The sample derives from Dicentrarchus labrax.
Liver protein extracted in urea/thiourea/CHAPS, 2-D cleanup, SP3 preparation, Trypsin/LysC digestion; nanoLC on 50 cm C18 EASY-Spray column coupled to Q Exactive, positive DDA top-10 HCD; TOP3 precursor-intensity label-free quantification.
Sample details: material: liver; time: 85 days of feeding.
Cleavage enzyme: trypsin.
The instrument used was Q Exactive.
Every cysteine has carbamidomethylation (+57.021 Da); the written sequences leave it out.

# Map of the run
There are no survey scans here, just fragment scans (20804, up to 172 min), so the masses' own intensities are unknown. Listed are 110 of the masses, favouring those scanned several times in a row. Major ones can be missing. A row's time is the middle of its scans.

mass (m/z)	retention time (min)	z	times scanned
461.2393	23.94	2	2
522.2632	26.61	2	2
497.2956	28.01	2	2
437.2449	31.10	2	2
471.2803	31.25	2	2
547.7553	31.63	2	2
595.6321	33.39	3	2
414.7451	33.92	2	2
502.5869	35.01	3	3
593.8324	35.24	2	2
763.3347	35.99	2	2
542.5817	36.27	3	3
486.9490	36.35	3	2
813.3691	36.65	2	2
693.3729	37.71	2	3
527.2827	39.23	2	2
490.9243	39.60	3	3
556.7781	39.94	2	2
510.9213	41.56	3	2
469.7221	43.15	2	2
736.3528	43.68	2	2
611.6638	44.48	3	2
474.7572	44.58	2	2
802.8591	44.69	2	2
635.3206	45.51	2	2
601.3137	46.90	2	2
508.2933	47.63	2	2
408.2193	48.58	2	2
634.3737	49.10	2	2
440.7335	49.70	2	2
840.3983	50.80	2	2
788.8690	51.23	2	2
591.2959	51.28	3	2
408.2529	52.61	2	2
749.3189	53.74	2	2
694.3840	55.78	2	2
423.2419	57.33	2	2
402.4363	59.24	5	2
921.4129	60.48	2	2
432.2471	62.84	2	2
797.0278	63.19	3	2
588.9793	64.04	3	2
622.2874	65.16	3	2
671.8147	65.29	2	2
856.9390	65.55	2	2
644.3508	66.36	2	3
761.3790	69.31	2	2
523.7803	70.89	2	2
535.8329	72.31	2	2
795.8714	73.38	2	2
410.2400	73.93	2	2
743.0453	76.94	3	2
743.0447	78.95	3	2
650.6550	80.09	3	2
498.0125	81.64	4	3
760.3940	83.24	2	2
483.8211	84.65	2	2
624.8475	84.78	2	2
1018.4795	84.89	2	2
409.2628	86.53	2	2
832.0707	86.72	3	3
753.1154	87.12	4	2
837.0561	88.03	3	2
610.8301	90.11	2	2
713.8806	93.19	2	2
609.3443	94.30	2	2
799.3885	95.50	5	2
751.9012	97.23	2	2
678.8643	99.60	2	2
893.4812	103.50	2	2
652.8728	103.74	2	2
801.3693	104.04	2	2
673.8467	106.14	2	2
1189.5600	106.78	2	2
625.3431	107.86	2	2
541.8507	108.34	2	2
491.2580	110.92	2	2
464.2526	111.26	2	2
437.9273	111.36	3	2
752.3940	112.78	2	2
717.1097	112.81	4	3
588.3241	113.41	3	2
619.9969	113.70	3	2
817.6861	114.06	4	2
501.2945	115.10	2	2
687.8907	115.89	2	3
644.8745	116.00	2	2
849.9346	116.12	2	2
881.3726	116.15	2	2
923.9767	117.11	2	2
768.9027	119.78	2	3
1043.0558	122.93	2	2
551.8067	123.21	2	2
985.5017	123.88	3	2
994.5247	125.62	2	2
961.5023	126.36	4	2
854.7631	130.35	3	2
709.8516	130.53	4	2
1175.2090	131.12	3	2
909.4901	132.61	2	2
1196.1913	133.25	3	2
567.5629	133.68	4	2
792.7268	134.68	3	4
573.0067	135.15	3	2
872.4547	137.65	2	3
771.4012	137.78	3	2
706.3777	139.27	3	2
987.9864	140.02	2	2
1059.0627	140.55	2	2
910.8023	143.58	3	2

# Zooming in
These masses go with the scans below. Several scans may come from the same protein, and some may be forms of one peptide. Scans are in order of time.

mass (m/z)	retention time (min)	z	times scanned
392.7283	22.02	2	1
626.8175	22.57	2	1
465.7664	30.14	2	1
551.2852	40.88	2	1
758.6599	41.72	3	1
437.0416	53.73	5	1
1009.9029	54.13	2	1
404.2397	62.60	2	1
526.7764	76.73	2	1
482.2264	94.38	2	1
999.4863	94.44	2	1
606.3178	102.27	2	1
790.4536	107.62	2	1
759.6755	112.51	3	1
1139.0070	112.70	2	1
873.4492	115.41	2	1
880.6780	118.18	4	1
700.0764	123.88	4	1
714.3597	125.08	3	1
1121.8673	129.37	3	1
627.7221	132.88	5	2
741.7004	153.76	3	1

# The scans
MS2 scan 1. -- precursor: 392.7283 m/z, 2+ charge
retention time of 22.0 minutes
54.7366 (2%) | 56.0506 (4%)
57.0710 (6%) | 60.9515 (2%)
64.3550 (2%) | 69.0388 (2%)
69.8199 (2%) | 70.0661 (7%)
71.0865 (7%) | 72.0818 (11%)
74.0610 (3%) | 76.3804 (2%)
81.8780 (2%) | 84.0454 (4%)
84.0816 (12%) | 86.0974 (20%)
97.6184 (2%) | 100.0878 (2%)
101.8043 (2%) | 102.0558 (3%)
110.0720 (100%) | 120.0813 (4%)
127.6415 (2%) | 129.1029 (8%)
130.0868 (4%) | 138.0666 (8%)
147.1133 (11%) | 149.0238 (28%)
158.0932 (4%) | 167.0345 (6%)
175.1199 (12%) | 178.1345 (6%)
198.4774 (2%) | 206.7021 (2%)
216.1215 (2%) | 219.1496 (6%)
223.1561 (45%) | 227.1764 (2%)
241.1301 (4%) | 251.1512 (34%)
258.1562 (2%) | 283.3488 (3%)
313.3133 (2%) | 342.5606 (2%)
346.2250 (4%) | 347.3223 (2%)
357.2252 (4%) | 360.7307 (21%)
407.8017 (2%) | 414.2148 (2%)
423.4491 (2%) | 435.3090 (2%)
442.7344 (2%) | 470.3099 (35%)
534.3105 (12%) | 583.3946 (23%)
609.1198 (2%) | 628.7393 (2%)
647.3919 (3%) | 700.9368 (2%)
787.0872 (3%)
Shortlist: unknown

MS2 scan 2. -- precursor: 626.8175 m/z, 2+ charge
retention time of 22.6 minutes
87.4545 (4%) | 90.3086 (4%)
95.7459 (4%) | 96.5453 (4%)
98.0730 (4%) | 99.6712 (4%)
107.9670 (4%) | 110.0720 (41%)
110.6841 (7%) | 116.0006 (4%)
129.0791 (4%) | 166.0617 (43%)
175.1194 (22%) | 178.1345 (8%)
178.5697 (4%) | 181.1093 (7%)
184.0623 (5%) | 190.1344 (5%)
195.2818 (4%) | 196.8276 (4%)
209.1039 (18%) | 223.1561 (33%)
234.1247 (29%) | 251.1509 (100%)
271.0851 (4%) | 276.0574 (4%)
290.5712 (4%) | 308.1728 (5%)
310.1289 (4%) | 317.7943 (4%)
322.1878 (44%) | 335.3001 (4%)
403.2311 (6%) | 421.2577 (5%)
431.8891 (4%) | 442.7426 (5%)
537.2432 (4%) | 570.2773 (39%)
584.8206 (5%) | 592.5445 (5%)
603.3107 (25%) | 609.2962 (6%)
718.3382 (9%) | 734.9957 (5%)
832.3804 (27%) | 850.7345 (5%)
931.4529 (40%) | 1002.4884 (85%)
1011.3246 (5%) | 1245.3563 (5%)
Shortlist:
- LHAVNDAEVER (prob. 0.99)
Protein: ACB domain-containing protein (eci2, A0A8P4KHU5)
Peak annotations: 251.15 (b2); 1002.49 (y9); 322.19 (b3); 110.07 (imm. H); 931.45 (y8); 570.28 (y10^2); 223.16 (a2); 832.38 (y7); 603.31 (y5); 175.12 (y1); 209.10 (int HA); 718.34 (y6); 181.11 (int HA-CO); 403.23 (y3); 421.26 (b4); 308.17 (int HAV)

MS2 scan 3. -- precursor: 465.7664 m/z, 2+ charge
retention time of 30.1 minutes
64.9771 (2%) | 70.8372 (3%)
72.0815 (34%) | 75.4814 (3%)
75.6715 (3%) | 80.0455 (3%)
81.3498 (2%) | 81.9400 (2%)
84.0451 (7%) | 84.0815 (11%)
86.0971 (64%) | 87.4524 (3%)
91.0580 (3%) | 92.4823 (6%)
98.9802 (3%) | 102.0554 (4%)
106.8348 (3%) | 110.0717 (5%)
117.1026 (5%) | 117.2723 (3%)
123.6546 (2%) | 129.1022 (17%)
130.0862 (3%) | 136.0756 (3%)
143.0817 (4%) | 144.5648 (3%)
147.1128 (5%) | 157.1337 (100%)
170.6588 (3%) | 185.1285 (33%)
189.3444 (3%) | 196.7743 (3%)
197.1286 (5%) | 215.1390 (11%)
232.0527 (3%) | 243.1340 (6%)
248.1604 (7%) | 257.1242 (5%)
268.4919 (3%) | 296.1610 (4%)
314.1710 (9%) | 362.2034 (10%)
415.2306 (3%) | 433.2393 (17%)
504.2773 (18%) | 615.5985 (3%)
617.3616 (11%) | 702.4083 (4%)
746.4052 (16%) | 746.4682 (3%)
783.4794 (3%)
Shortlist:
- AIELAANTK (prob. 0.99)
Protein: Transketolase (tktb, A0A8C4HB22)
Peak annotations: 157.13 (a2); 86.10 (imm. L/I); 185.13 (b2); 504.28 (y5); 129.10 (y1-H2O); 433.24 (y4); 746.41 (y7); 215.14 (int IE-CO); 617.36 (y6); 84.08 (imm. K-NH3); 362.20 (y3); 314.17 (b3); 248.16 (y2); 84.05 (imm. E-H2O); 243.13 (int IE); 147.11 (y1); 257.12 (int AAN); 296.16 (b3-H2O); 143.08 (int AA); 102.06 (imm. E); 130.09 (y1-NH3); 415.23 (y4-H2O)

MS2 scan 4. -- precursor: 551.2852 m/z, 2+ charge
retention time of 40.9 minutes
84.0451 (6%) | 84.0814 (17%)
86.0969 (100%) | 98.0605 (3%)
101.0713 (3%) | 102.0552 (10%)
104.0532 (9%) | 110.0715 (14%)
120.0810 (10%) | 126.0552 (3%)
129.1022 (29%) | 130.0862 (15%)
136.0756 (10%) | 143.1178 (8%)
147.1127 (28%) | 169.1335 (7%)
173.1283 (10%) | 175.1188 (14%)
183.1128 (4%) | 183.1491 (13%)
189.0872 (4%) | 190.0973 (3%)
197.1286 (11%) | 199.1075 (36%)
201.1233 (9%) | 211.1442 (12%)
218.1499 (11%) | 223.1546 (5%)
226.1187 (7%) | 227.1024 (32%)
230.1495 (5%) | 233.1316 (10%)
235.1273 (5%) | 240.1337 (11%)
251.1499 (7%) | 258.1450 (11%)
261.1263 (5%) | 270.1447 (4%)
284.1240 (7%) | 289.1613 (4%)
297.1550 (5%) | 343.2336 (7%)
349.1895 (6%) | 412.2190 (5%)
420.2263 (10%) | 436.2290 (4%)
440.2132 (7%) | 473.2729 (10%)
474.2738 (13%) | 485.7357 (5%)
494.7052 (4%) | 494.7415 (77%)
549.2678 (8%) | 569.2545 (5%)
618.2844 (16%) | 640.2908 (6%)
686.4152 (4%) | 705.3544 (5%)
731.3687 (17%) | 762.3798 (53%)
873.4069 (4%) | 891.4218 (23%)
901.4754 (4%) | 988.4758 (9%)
Shortlist:
- IPEGGVEAMAK (prob. 0.99)
Protein: ACB domain-containing protein (eci2, A0A8P4KHU5)
Peak annotations: 86.10 (imm. L/I); 494.74 (y10^2); 762.38 (y8); 199.11 (int PE-CO); 227.10 (int PE); 129.10 (y1-H2O); 147.11 (y1); 891.42 (y9); 84.08 (imm. K-NH3); 130.09 (y1-NH3); 183.15 (a2); 211.14 (b2); 218.15 (y2); 420.23 (y4); 102.06 (imm. E); 988.48 (y10); 104.05 (imm. M); 201.12 (y2-NH3); 549.27 (y5); 284.12 (int PEG); 440.21 (int PEGGV); 84.05 (imm. E-H2O); 349.19 (y3); 569.25 (int PEGGVE); 485.74 (y10-H2O^2); 705.35 (y7); 873.41 (y9-H2O)

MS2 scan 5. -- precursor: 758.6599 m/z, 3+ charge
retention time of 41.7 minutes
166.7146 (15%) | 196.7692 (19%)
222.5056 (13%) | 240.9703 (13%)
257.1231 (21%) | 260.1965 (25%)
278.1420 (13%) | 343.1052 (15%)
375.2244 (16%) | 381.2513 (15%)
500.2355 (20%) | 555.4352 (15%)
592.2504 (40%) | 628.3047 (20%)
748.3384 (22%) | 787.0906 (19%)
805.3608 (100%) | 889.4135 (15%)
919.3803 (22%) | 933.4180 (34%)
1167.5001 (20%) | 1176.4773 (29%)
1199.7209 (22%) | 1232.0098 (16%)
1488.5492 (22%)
Shortlist:
- VRENEMCTSSFQGGVGACER (prob. 0.90)
Protein: Macrophage stimulating 1 (mst1, A0A8P4K5J9)
Peak annotations: 805.36 (y8); 592.25 (y5); 933.42 (y9); 1176.48 (b10-H2O); 748.34 (y7); 919.38 (b7); 628.30 (b5)

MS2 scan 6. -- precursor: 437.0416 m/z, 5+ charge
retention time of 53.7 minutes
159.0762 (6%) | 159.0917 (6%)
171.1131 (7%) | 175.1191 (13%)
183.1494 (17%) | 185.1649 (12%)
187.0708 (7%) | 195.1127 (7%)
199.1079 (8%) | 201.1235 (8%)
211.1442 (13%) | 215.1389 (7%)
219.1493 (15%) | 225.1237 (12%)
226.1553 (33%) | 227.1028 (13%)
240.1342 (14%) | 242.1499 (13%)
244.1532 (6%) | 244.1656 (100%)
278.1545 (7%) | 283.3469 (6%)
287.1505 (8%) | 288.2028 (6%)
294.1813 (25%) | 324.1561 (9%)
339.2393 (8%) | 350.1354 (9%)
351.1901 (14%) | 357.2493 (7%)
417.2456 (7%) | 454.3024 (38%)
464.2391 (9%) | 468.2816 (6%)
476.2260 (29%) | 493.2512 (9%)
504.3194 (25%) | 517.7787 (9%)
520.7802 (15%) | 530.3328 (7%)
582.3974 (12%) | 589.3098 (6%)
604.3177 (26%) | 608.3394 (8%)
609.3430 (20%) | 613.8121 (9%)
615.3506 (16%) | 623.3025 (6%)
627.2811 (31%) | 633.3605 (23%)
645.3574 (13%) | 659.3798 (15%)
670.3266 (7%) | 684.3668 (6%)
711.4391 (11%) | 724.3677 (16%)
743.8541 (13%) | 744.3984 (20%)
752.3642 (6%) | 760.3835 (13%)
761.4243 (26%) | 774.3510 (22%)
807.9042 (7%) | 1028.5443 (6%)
Shortlist:
- IFRGDKPPELGEMEKPLPK (prob. 0.99)
Protein: Membrane-associated progesterone receptor component 1 (pgrmc1, A0A8P4KEQ8)
Peak annotations: 244.17 (y2); 454.30 (y4); 226.16 (y2-H2O); 476.23 (int FRGD); 520.78 (b9^2); 582.40 (y5); 711.44 (y6); 324.16 (int PPE); 339.24 (y3-H2O); 357.25 (y3); 468.28 (int EKPL); 589.31 (b5); 684.37 (y12^2); 1028.54 (y9); 623.30 (int PPELGE)

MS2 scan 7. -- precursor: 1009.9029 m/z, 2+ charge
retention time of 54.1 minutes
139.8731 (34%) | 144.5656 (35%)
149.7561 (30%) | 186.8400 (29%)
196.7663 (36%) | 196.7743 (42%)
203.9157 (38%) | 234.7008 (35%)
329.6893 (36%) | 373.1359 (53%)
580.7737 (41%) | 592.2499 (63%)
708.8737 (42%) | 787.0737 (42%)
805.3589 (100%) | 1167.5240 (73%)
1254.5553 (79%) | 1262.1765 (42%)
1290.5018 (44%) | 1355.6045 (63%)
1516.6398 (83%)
Relative to scan 5, this peptide measures about 255.17 Da lighter. Shared peaks include scan 5's y5 and y8. Moved by the same mass: scan 5's b5 to 373.14 (b3 here).
Shortlist:
- ENEMCTSSFQGGVGACER (prob. 0.90)
Protein: Macrophage stimulating 1 (mst1, A0A8P4K5J9)
Peak annotations: 805.36 (y8); 1254.56 (y12); 1167.52 (y11); 592.25 (y5); 1355.60 (y13); 373.14 (b3)

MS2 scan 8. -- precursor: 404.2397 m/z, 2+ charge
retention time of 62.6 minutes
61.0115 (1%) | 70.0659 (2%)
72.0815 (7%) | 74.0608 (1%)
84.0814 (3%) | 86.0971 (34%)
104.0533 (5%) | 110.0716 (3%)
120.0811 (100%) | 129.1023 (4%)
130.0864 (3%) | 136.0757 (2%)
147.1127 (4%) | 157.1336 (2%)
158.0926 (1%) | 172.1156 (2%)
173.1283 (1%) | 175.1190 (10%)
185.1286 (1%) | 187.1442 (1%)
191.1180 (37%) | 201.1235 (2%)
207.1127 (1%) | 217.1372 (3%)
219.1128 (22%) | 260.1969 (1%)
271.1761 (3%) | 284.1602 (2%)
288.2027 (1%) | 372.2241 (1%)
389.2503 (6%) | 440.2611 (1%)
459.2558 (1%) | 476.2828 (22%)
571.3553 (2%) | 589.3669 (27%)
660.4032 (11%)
Shortlist:
- FALSTLR (prob. 0.99)
Protein: Cytochrome P450, family 2, subfamily N, polypeptide 13 (A0A8C4EUE6)
Peak annotations: 120.08 (imm. F); 191.12 (a2); 86.10 (imm. L/I); 589.37 (y5); 219.11 (b2); 476.28 (y4); 660.40 (y6); 175.12 (y1); 389.25 (y3); 271.18 (y2-NH3); 201.12 (int LS); 157.13 (int AL-CO); 571.36 (y5-H2O); 372.22 (y3-NH3); 173.13 (int LS-CO); 158.09 (y1-NH3); 185.13 (int AL); 288.20 (y2); 459.26 (y4-NH3); 74.06 (imm. T)

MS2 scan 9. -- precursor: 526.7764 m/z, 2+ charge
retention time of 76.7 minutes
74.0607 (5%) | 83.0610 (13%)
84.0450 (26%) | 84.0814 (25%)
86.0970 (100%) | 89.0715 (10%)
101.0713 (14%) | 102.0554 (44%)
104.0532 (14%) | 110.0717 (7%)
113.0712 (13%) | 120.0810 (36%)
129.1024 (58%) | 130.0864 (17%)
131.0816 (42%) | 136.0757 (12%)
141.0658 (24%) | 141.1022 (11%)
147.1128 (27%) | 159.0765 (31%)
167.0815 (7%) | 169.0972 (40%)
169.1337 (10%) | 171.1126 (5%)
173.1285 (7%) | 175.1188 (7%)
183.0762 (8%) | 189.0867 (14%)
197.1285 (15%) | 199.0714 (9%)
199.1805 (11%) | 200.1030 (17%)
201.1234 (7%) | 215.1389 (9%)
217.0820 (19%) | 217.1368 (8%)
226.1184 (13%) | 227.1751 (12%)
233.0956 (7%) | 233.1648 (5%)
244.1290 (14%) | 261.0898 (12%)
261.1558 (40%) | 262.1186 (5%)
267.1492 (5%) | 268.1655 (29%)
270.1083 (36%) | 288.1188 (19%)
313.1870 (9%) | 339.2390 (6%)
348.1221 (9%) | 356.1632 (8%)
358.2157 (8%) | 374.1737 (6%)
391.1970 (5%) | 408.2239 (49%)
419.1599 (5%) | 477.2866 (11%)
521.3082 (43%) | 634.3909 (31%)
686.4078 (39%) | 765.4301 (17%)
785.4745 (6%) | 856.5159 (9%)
Shortlist:
- ASEMLLFNK (prob. 0.99)
Protein: ACB domain-containing protein (eci2, A0A8P4KHU5)
Peak annotations: 86.10 (imm. L/I); 129.10 (y1-H2O); 408.22 (y3); 102.06 (imm. E); 521.31 (y4); 131.08 (a2); 261.16 (y2); 120.08 (imm. F); 270.11 (b3-H2O); 634.39 (y5); 159.08 (b2); 147.11 (y1); 84.05 (imm. E-H2O); 84.08 (imm. K-NH3); 141.07 (b2-H2O); 288.12 (b3); 217.08 (int SE); 130.09 (y1-NH3); 765.43 (y6); 189.09 (int SE-CO); 244.13 (y2-NH3); 104.05 (imm. M); 227.18 (int LL); 261.09 (int EM); 199.18 (int LL-CO); 348.12 (int SEM); 199.07 (int SE-H2O); 356.16 (int EML-H2O); 358.22 (int MLL); 233.10 (int EM-CO); 374.17 (int EML); 391.20 (y3-NH3); 262.12 (int FN); 419.16 (b4)
Probably co-isolated: VPAVPESLLK (2+), giving 197.13 (b2); 268.17 (b3); 686.41 (y6); 785.47 (y7); 856.52 (y8)

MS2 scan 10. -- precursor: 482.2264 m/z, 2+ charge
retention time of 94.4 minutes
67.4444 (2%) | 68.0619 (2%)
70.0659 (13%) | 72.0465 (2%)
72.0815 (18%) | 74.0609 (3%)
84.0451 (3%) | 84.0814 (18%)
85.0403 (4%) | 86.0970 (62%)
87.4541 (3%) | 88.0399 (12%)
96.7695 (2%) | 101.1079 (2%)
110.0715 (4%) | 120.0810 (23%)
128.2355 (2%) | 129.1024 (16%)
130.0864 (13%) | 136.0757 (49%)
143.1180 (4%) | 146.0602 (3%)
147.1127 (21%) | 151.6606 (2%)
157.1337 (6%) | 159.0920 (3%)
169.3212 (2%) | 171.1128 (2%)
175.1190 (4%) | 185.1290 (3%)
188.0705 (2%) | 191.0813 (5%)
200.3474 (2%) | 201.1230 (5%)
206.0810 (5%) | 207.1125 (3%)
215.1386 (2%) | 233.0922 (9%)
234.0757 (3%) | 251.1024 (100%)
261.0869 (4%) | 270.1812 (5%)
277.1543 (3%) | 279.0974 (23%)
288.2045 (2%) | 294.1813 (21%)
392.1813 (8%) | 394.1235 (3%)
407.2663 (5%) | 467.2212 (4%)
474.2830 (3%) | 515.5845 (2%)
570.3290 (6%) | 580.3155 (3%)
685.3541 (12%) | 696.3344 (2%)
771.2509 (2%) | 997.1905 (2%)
Shortlist:
- DYDYLFK (prob. 0.99)
Protein: Ras-related protein Rab-35 (A0A8C4NHX9)
Peak annotations: 251.10 (a2); 86.10 (imm. L/I); 136.08 (imm. Y); 279.10 (b2); 120.08 (imm. F); 147.11 (y1); 294.18 (y2); 84.08 (imm. K-NH3); 129.10 (y1-H2O); 130.09 (y1-NH3); 88.04 (a1); 685.35 (y5); 392.18 (int DYL); 570.33 (y4); 407.27 (y3); 261.09 (b2-H2O); 394.12 (b3); 277.15 (y2-NH3); 101.11 (imm. K)

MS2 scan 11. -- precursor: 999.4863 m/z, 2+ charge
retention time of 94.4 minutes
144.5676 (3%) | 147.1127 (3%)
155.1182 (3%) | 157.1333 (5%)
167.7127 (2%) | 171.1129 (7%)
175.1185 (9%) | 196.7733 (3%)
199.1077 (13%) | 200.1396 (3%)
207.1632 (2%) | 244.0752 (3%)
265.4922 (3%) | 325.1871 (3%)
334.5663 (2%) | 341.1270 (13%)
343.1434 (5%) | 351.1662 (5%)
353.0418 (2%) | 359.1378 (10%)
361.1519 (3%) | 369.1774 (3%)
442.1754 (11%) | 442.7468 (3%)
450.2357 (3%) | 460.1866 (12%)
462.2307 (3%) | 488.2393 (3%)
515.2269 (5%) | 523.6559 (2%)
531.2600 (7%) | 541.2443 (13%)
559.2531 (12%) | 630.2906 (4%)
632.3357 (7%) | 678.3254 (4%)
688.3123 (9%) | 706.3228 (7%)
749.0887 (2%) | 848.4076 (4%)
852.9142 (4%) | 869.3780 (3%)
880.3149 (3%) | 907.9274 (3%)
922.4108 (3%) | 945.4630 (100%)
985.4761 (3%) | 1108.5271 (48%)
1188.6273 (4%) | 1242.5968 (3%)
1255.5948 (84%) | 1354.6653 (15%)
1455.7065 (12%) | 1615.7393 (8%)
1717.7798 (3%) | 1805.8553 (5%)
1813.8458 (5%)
Shortlist:
- AIPTCTVFYPSEAVSAER (prob. 0.99)
Protein: Transketolase (tktb, A0A8C4HB22)
Peak annotations: 945.46 (y9); 1255.59 (y11); 1108.53 (y10); 1354.67 (y12); 341.13 (int PTC-H2O); 199.11 (int PT); 559.25 (int PTCTV); 460.19 (int PTCT); 1455.71 (y13); 359.14 (int PTC); 175.12 (y1); 1615.74 (y14); 706.32 (int PTCTVF); 171.11 (int AV); 632.34 (y6); 343.14 (int CTV-H2O); 157.13 (a2); 1813.85 (y16); 1805.86 (b17-H2O); 848.41 (y8); 361.15 (int CTV); 462.23 (y4)

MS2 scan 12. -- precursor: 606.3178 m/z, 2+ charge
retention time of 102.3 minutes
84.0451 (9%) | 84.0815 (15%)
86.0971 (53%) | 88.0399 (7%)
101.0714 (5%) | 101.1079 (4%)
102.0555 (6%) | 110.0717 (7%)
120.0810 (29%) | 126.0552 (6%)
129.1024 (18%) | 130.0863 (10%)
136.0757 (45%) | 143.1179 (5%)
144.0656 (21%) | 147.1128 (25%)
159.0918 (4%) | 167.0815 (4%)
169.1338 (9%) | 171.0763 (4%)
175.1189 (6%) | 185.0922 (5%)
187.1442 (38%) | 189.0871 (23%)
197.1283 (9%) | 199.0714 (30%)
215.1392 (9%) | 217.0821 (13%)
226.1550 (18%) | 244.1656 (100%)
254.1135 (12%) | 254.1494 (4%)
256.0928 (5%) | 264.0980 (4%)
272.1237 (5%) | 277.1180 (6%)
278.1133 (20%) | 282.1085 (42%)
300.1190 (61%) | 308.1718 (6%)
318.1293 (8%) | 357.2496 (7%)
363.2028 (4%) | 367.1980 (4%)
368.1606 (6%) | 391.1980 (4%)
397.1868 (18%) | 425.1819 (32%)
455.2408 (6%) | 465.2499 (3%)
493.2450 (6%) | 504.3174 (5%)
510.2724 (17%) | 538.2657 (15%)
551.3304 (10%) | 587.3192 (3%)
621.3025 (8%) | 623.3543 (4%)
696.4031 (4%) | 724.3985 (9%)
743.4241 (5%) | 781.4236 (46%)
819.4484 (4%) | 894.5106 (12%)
Shortlist:
- DTTLGGYFIPK (prob. 0.99)
Protein: Cytochrome P450, family 2, subfamily N, polypeptide 13 (A0A8C4EUE6)
Peak annotations: 244.17 (y2); 300.12 (b3-H2O); 86.10 (imm. L/I); 781.42 (y7); 136.08 (imm. Y); 187.14 (int TL-CO); 425.18 (int GGYF); 199.07 (b2-H2O); 120.08 (imm. F); 147.11 (y1); 189.09 (a2); 278.11 (int GGY); 226.16 (y2-H2O); 129.10 (y1-H2O); 84.08 (imm. K-NH3); 217.08 (b2); 894.51 (y8); 130.09 (y1-NH3); 215.14 (int TL); 197.13 (int TL-H2O); 724.40 (y6); 318.13 (b3); 357.25 (y3); 88.04 (a1); 368.16 (int GYF); 504.32 (y4); 391.20 (int LGGY); 101.11 (imm. K)

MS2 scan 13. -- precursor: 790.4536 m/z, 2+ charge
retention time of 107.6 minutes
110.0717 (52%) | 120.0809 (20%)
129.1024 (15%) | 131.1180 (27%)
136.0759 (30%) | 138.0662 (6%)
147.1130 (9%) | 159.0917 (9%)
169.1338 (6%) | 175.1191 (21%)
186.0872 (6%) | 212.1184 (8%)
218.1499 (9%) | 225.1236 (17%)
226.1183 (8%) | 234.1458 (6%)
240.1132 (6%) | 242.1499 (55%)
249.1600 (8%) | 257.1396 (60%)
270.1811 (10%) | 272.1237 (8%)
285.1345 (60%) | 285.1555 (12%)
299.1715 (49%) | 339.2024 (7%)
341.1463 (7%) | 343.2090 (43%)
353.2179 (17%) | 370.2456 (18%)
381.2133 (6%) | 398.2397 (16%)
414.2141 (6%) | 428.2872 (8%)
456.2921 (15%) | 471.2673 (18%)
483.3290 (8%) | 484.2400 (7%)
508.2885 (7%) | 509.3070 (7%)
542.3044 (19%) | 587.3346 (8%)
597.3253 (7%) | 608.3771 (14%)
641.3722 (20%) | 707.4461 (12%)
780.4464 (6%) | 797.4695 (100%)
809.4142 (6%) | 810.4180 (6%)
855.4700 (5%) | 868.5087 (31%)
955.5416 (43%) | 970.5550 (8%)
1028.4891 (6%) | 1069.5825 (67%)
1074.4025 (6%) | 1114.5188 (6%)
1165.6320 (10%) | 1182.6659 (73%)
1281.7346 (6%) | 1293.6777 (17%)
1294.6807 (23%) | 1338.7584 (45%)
Shortlist:
- LQGVLNSAPLMLPAR (prob. 0.99)
Protein: NAD(P) transhydrogenase, mitochondrial (nnt, A0A8P4GE10)
Peak annotations: 797.47 (y7); 1182.67 (y11); 1069.58 (y10); 242.15 (b2); 299.17 (b3); 1338.76 (y13); 955.54 (y9); 343.21 (y3); 868.51 (y8); 175.12 (y1); 641.37 (y12^2); 370.25 (a4); 225.12 (b2-NH3); 398.24 (b4); 456.29 (y4); 285.16 (int QGV); 1165.63 (y11-NH3); 270.18 (int GVL); 587.33 (y5); 1281.73 (y12); 780.45 (y7-NH3); 381.21 (b4-NH3); 186.09 (int QG)

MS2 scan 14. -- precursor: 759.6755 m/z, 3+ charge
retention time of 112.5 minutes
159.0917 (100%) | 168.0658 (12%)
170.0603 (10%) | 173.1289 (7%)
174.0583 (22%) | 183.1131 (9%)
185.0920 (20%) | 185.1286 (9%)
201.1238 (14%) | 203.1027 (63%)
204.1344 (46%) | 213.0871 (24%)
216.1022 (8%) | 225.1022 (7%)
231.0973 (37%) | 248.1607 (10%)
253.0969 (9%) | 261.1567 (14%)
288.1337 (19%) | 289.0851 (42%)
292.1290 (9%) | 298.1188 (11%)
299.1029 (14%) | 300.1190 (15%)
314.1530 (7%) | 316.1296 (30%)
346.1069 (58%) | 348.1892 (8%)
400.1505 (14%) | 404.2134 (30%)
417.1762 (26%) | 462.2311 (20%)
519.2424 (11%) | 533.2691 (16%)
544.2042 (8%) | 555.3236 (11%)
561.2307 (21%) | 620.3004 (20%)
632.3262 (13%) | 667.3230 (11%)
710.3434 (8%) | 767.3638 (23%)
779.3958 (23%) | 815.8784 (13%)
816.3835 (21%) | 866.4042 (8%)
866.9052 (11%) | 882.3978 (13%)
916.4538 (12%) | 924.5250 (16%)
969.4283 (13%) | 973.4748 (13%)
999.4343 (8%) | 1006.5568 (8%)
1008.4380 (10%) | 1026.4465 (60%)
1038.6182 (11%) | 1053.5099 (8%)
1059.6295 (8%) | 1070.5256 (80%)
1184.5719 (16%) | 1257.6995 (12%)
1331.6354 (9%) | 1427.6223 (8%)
Shortlist:
- TEWETPDSFNPGHFLDAEGK (prob. 0.99)
Protein: Cytochrome P450, family 2, subfamily N, polypeptide 13 (A0A8C4EUE6)
Peak annotations: 159.09 (imm. W); 1070.53 (y10); 203.10 (a2); 204.13 (y2); 231.10 (b2); 316.13 (int EW); 404.21 (y4); 417.18 (b3); 213.09 (b2-H2O); 779.40 (y7); 816.38 (y15^2 M+1); 561.23 (int PDSFN); 288.13 (int EW-CO); 1184.57 (y11); 300.12 (int PDS); 815.88 (y15^2); 973.47 (y9); 632.33 (y6); 916.45 (y8); 519.24 (y5); 667.32 (int PGHFLD); 866.91 (y16^2 M+1); 298.12 (int EW-H2O); 1331.64 (y12); 866.40 (y16^2); 1053.51 (y10-NH3)

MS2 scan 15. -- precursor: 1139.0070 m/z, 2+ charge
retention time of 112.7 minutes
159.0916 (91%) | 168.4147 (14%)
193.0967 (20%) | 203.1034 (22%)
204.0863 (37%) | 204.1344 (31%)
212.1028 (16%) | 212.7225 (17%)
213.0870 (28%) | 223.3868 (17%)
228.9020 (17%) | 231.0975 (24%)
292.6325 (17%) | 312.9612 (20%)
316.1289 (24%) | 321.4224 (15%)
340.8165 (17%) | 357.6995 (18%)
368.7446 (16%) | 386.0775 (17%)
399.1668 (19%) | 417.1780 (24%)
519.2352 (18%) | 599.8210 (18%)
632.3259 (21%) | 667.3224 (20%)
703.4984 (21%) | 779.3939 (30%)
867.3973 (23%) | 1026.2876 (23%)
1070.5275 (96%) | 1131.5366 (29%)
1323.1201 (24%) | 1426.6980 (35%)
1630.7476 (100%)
Same neutral mass as scan 14, at another charge and at about the same time. The peaks in common include scan 14's b2, b3, y2, y6, y7 and y10.
Shortlist:
- TEWETPDSFNPGHFLDAEGK (prob. 0.90)
Protein: Cytochrome P450, family 2, subfamily N, polypeptide 13 (A0A8C4EUE6)
Peak annotations: 1630.75 (y15); 1070.53 (y10); 159.09 (imm. W); 204.13 (y2); 779.39 (y7); 213.09 (b2-H2O); 316.13 (int EW); 417.18 (b3); 231.10 (b2); 203.10 (a2); 632.33 (y6); 667.32 (int PGHFLD); 399.17 (b3-H2O); 212.10 (int NP)

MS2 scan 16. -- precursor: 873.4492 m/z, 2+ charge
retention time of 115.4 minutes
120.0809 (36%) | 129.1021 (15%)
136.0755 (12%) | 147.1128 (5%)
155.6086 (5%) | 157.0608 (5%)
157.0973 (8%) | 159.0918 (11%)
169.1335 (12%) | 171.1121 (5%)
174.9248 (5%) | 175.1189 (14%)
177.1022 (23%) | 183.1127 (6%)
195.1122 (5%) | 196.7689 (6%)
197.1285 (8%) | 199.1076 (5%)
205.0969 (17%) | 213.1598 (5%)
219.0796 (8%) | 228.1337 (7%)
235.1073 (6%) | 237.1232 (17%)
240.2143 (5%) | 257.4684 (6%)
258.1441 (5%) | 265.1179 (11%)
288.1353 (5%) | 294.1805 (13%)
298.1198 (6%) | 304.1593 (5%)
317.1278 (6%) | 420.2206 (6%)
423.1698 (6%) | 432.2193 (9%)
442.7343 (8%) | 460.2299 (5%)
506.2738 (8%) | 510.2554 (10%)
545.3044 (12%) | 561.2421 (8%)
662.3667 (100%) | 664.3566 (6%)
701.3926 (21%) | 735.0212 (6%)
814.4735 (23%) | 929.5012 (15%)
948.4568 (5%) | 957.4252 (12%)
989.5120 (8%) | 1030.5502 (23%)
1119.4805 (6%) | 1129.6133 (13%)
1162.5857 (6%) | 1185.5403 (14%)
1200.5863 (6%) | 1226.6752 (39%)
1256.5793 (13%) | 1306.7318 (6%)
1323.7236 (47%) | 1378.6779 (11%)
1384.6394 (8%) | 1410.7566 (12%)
Shortlist:
- GFMSPPVTDIGVLQER (prob. 0.99)
Protein: Oxygen-dependent coproporphyrinogen-III oxidase, mitochondrial (cpox, A0A8P4G6V9)
Peak annotations: 662.37 (y12^2); 1323.72 (y12); 1226.68 (y11); 120.08 (imm. F); 177.10 (a2); 814.47 (y7); 1030.55 (y9); 701.39 (y6); 205.10 (b2); 129.10 (int GV-CO); 929.50 (y8); 175.12 (y1); 294.18 (int PPV); 1129.61 (y10); 169.13 (int PV-CO); 545.30 (y4); 1410.76 (y13); 510.26 (int PPVTD); 432.22 (y3); 197.13 (int PV); 219.08 (int MS); 157.10 (int GV); 423.17 (b4); 171.11 (int IG); 213.16 (int VL); 304.16 (y2); 195.11 (int PP)
Probably co-isolated: TYVQADIYDEFVER (2+), giving 265.12 (b2); 957.43 (y7); 1185.54 (y9); 1256.58 (y10); 1384.64 (y11)

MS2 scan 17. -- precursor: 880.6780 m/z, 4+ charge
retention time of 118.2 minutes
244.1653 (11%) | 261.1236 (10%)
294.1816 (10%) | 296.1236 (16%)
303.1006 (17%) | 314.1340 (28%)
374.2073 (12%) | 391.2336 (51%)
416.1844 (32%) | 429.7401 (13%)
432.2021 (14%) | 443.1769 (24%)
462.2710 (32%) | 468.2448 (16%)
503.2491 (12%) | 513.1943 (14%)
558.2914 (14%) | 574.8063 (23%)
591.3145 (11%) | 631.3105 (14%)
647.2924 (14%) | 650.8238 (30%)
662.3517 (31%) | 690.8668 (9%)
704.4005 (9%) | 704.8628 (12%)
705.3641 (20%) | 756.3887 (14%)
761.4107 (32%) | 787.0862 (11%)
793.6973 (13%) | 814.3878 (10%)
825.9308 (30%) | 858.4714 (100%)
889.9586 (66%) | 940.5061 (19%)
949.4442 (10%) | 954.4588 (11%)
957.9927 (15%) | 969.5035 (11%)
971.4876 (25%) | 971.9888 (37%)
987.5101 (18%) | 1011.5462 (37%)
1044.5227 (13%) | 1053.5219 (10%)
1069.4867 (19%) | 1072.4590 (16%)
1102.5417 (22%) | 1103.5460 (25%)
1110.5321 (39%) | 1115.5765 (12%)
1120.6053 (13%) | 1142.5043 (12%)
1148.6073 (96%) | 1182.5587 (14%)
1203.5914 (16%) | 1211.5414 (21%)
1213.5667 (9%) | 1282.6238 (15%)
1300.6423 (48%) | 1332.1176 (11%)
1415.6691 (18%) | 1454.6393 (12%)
Shortlist:
- RIEVEEALAHPYLEQYYDPTDEPVAEAPFK (prob. 0.99)
Protein: Mitogen-activated protein kinase (mapk1, A0A8C4IJE7)
Peak annotations: 858.47 (y8); 1148.61 (b10); 889.96 (b15^2); 391.23 (y3); 1300.64 (y12); 1110.53 (b18^2); 1011.55 (b9); 971.99 (b16^2 M+1); 462.27 (y4); 662.35 (y6); 650.82 (y12^2); 825.93 (b14^2); 314.13 (int DPT); 971.49 (b16^2); 1103.55 (y10 M+1); 443.18 (int PTDE); 574.81 (b10^2); 1102.54 (y10); 705.36 (b12^2 M+1); 940.51 (b8); 1415.67 (y13); 987.51 (y9); 468.24 (int PVAEA); 1203.59 (y11); 296.12 (int DPT-H2O); 1282.62 (y12-H2O); 756.39 (b6); 631.31 (int PYLEQ); 429.74 (y8^2); 1120.61 (a10); 374.21 (y3-NH3); 503.25 (int PYLE); 704.86 (b12^2); 969.50 (y9-H2O); 591.31 (y5); 261.12 (int PY); 294.18 (y2)

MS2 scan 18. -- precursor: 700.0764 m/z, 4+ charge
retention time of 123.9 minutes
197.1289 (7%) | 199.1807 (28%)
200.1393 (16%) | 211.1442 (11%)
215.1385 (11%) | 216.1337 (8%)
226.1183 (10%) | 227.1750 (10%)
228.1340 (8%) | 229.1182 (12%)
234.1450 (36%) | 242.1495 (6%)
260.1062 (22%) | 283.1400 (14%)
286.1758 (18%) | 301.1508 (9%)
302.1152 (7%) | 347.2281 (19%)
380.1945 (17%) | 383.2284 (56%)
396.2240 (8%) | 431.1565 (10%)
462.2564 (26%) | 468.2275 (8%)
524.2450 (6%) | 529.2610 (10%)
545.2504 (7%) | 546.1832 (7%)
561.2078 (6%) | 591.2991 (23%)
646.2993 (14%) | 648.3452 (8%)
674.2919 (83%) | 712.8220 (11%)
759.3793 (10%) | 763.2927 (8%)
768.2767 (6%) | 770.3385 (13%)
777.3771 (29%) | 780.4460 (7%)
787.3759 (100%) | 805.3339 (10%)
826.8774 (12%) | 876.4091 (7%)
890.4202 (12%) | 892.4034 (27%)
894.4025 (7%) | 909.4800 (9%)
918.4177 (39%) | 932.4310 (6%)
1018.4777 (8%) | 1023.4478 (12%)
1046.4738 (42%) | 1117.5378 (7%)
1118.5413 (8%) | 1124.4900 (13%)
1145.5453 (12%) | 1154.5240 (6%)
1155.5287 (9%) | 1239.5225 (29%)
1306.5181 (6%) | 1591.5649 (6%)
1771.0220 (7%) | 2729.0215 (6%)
Shortlist:
- ICRDEIMQVLDGKDTMDWEDLSK (prob. 0.99)
Protein: aromatase (A0A8C4FB56)
Peak annotations: 787.38 (b6); 674.29 (b5); 1046.47 (b8); 918.42 (b7); 234.15 (y2); 1239.52 (y10); 777.38 (y6); 892.40 (y7); 462.26 (y4); 591.30 (y5); 260.11 (int MQ); 347.23 (y3); 200.14 (int QV-CO); 646.30 (a5); 770.34 (y13^2); 1124.49 (y9); 890.42 (a7); 1023.45 (y8); 826.88 (y14^2); 229.12 (int LD); 1145.55 (b9); 712.82 (y12^2); 431.16 (int DWE); 759.38 (a6); 301.15 (int DGK); 216.13 (y2-H2O); 228.13 (int QV); 1018.48 (a8); 546.18 (int DWED); 876.41 (y15^2); 302.12 (int DW); 545.25 (b4); 561.21 (int CRDE)

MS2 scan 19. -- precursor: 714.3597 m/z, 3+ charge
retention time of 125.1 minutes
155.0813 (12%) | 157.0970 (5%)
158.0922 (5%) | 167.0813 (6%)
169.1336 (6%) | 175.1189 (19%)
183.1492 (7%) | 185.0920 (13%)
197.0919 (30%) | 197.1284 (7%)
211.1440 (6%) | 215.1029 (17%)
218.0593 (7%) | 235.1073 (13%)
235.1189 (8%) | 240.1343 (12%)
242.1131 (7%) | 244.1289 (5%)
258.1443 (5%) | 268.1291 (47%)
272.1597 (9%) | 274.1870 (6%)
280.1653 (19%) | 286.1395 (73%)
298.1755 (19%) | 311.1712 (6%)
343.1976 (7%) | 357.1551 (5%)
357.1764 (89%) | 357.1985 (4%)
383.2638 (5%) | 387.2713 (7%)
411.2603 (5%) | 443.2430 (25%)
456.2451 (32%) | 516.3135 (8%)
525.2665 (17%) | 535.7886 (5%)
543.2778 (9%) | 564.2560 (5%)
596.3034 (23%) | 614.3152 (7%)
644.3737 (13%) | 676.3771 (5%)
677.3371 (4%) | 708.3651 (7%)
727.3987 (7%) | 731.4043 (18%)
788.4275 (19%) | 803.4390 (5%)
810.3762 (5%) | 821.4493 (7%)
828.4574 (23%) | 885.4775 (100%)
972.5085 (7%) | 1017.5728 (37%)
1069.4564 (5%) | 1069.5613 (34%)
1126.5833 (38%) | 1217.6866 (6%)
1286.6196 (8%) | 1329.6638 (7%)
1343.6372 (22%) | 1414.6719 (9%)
Shortlist:
- (ac)-ATAAVSALAGCGPSPGSGAELVR (prob. 0.99)
Protein: Mitogen-activated protein kinase (mapk1, A0A8C4IJE7)
Peak annotations: 885.48 (y9); 357.18 (b4); 286.14 (b3); 268.13 (b3-H2O); 1126.58 (y12); 1069.56 (y11); 456.25 (b5); 197.09 (b2-H2O); 443.24 (y9^2); 596.30 (b7-H2O); 1343.64 (y14); 788.43 (y8); 175.12 (y1); 731.40 (y7); 215.10 (b2); 525.27 (b6-H2O); 185.09 (int PS); 644.37 (y6); 155.08 (int GP); 272.16 (int SAL); 1414.67 (y15); 543.28 (b6); 1286.62 (y13); 516.31 (y4); 387.27 (y3); 972.51 (y10); 242.11 (int GPS); 727.40 (b8); 614.32 (b7); 343.20 (int TAAV); 218.06 (int GC); 274.19 (y2); 167.08 (int PS-H2O); 158.09 (y1-NH3); 157.10 (int PS-CO); 258.14 (a3); 244.13 (int TAA); 357.20 (y7-H2O^2)

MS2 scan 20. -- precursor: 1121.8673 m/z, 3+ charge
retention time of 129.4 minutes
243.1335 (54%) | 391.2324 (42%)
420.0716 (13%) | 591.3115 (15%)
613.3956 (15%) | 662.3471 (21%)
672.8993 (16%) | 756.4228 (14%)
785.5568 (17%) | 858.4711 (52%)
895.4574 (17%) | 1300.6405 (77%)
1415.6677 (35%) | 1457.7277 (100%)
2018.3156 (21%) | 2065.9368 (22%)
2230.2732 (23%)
Compared with scan 17, the neutral mass is about 156.10 Da lighter. Shared peaks include scan 17's y3, y5, y6, y8, y12 and y13.
Shortlist:
- IEVEEALAHPYLEQYYDPTDEPVAEAPFK (prob. 0.90)
Protein: Mitogen-activated protein kinase (mapk1, A0A8C4IJE7)
Peak annotations: 1300.64 (y12); 243.13 (b2); 858.47 (y8); 391.23 (y3); 1415.67 (y13); 662.35 (y6); 591.31 (y5)

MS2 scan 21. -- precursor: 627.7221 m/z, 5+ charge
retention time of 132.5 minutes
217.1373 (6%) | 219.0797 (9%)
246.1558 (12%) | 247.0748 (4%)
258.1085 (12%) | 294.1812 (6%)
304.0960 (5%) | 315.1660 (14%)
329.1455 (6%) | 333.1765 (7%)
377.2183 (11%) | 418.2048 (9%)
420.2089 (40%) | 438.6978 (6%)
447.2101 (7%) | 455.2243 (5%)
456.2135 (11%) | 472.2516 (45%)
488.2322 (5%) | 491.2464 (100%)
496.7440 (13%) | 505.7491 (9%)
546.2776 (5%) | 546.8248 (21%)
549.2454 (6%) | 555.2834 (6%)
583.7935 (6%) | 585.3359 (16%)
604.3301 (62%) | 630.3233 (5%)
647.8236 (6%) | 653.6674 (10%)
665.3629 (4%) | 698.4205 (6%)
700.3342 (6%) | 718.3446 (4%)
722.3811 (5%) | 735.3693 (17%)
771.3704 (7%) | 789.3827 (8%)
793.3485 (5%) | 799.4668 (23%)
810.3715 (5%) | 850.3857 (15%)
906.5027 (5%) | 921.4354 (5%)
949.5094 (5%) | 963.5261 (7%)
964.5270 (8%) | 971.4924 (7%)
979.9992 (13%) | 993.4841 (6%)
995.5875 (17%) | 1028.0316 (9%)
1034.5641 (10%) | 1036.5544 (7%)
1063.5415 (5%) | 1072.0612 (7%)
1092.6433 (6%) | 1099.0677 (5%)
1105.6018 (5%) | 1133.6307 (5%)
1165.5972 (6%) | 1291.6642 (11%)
Shortlist:
- QSDKDHVTVVGAGITLHEALAAADMLASEGK (prob. 0.99)
Protein: Transketolase (tktb, A0A8C4HB22)
Peak annotations: 491.25 (y5); 604.33 (y6); 420.21 (y4); 735.37 (y7); 315.17 (y3-H2O); 980.00 (b19^2); 496.74 (y10^2); 258.11 (int AAD); 456.21 (b8^2); 653.67 (b19^3); 505.75 (b9^2); 1028.03 (b20-NH3^2); 219.08 (int DM-CO); 333.18 (y3); 971.49 (b19-NH3^2); 1072.06 (b21^2); 447.21 (b8-H2O^2); 647.82 (b13^2); 555.28 (b10^2); 329.15 (int AAAD); 583.79 (b11^2); 921.44 (y9); 1099.07 (b22-NH3^2); 546.28 (b10-H2O^2); 793.35 (b7-NH3); 810.37 (b7); 1063.54 (b21-NH3^2); 718.34 (y7-NH3); 247.07 (int DM)
Probably co-isolated: MGDLTSIAPPVTLLPEAR (3+), giving 246.16 (y2); 304.10 (b3); 472.25 (y4); 585.34 (y5); 698.42 (y6); 789.38 (b8); 799.47 (y7); 995.59 (y9); 1092.64 (y10)

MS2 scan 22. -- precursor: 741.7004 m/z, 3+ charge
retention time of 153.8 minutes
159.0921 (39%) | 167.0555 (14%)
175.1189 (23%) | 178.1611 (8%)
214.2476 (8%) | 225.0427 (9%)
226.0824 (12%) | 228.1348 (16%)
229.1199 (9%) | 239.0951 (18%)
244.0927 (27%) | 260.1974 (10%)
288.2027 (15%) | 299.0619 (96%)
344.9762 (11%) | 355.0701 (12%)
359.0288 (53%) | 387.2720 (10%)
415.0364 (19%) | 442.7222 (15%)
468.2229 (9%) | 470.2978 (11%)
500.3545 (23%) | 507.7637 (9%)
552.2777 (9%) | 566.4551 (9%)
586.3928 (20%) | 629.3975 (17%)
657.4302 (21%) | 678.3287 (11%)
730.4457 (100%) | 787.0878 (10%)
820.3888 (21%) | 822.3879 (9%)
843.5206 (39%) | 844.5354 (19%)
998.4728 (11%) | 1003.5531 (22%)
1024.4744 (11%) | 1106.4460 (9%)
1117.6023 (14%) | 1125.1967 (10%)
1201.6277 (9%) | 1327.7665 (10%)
Shortlist:
- ENINVEEMFNCITELVLR (prob. 0.99)
Protein: Ras-related protein Rab-35 (A0A8C4NHX9)
Peak annotations: 730.45 (y6); 244.09 (b2); 175.12 (y1); 500.35 (y4); 1003.55 (y8); 629.40 (y5); 288.20 (y2); 1117.60 (y9); 226.08 (b2-H2O); 387.27 (y3); 552.28 (b5-H2O)

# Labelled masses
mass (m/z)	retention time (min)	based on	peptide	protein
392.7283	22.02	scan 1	no label	-
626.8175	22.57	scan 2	LHAVNDAEVER	eci2
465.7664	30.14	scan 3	AIELAANTK	tktb
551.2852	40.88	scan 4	IPEGGVEAMAK	eci2
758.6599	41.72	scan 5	VRENEMCTSSFQGGVGACER	mst1
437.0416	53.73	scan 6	IFRGDKPPELGEMEKPLPK	pgrmc1
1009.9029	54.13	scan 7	ENEMCTSSFQGGVGACER	mst1
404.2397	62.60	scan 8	FALSTLR	Cytochrome P450, family 2, subfamily N, polypeptide 13 (A0A8C4EUE6)
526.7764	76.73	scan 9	ASEMLLFNK	eci2
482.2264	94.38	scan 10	DYDYLFK	Ras-related protein Rab-35 (A0A8C4NHX9)
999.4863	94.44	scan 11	AIPTCTVFYPSEAVSAER	tktb
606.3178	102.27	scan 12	DTTLGGYFIPK	Cytochrome P450, family 2, subfamily N, polypeptide 13 (A0A8C4EUE6)
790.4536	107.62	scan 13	LQGVLNSAPLMLPAR	nnt
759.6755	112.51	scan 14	TEWETPDSFNPGHFLDAEGK	Cytochrome P450, family 2, subfamily N, polypeptide 13 (A0A8C4EUE6)
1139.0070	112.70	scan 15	TEWETPDSFNPGHFLDAEGK	Cytochrome P450, family 2, subfamily N, polypeptide 13 (A0A8C4EUE6)
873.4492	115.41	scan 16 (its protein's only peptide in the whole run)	GFMSPPVTDIGVLQER	cpox (rests on one peptide)
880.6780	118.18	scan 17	RIEVEEALAHPYLEQYYDPTDEPVAEAPFK	mapk1
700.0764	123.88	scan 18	ICRDEIMQVLDGKDTMDWEDLSK	aromatase (A0A8C4FB56)
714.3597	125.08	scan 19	(ac)-ATAAVSALAGCGPSPGSGAELVR	mapk1
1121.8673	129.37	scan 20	IEVEEALAHPYLEQYYDPTDEPVAEAPFK	mapk1
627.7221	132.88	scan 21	QSDKDHVTVVGAGITLHEALAAADMLASEGK	tktb
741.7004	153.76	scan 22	ENINVEEMFNCITELVLR	Ras-related protein Rab-35 (A0A8C4NHX9)

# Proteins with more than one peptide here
- Scans 2, 4 and 9: 3 peptides of ACB domain-containing protein (eci2, A0A8P4KHU5). These scans cover residues 212-222, 300-308 and 364-374 of its 398 residues.
- Scans 3, 11 and 21: 3 peptides of Transketolase (tktb, A0A8C4HB22). These scans cover residues 443-469 and 501-531 of its 629 residues.
- Scans 5 and 7: 2 peptides of Macrophage stimulating 1 (mst1, A0A8P4K5J9). These scans cover residues 695-714 of its 766 residues.
- Scans 8, 12, 14 and 15: 3 peptides of Cytochrome P450, family 2, subfamily N, polypeptide 13 (A0A8C4EUE6). These scans cover residues 136-142, 383-393 and 409-428 of its 498 residues.
- Scans 10 and 22: 2 peptides of Ras-related protein Rab-35 (A0A8C4NHX9). These scans cover residues 126-132 and 275-292 of its 323 residues.
- Scans 17, 19 and 20: 3 peptides of Mitogen-activated protein kinase (mapk1, A0A8C4IJE7). These scans cover residues 21-43 and 329-358 of its 388 residues.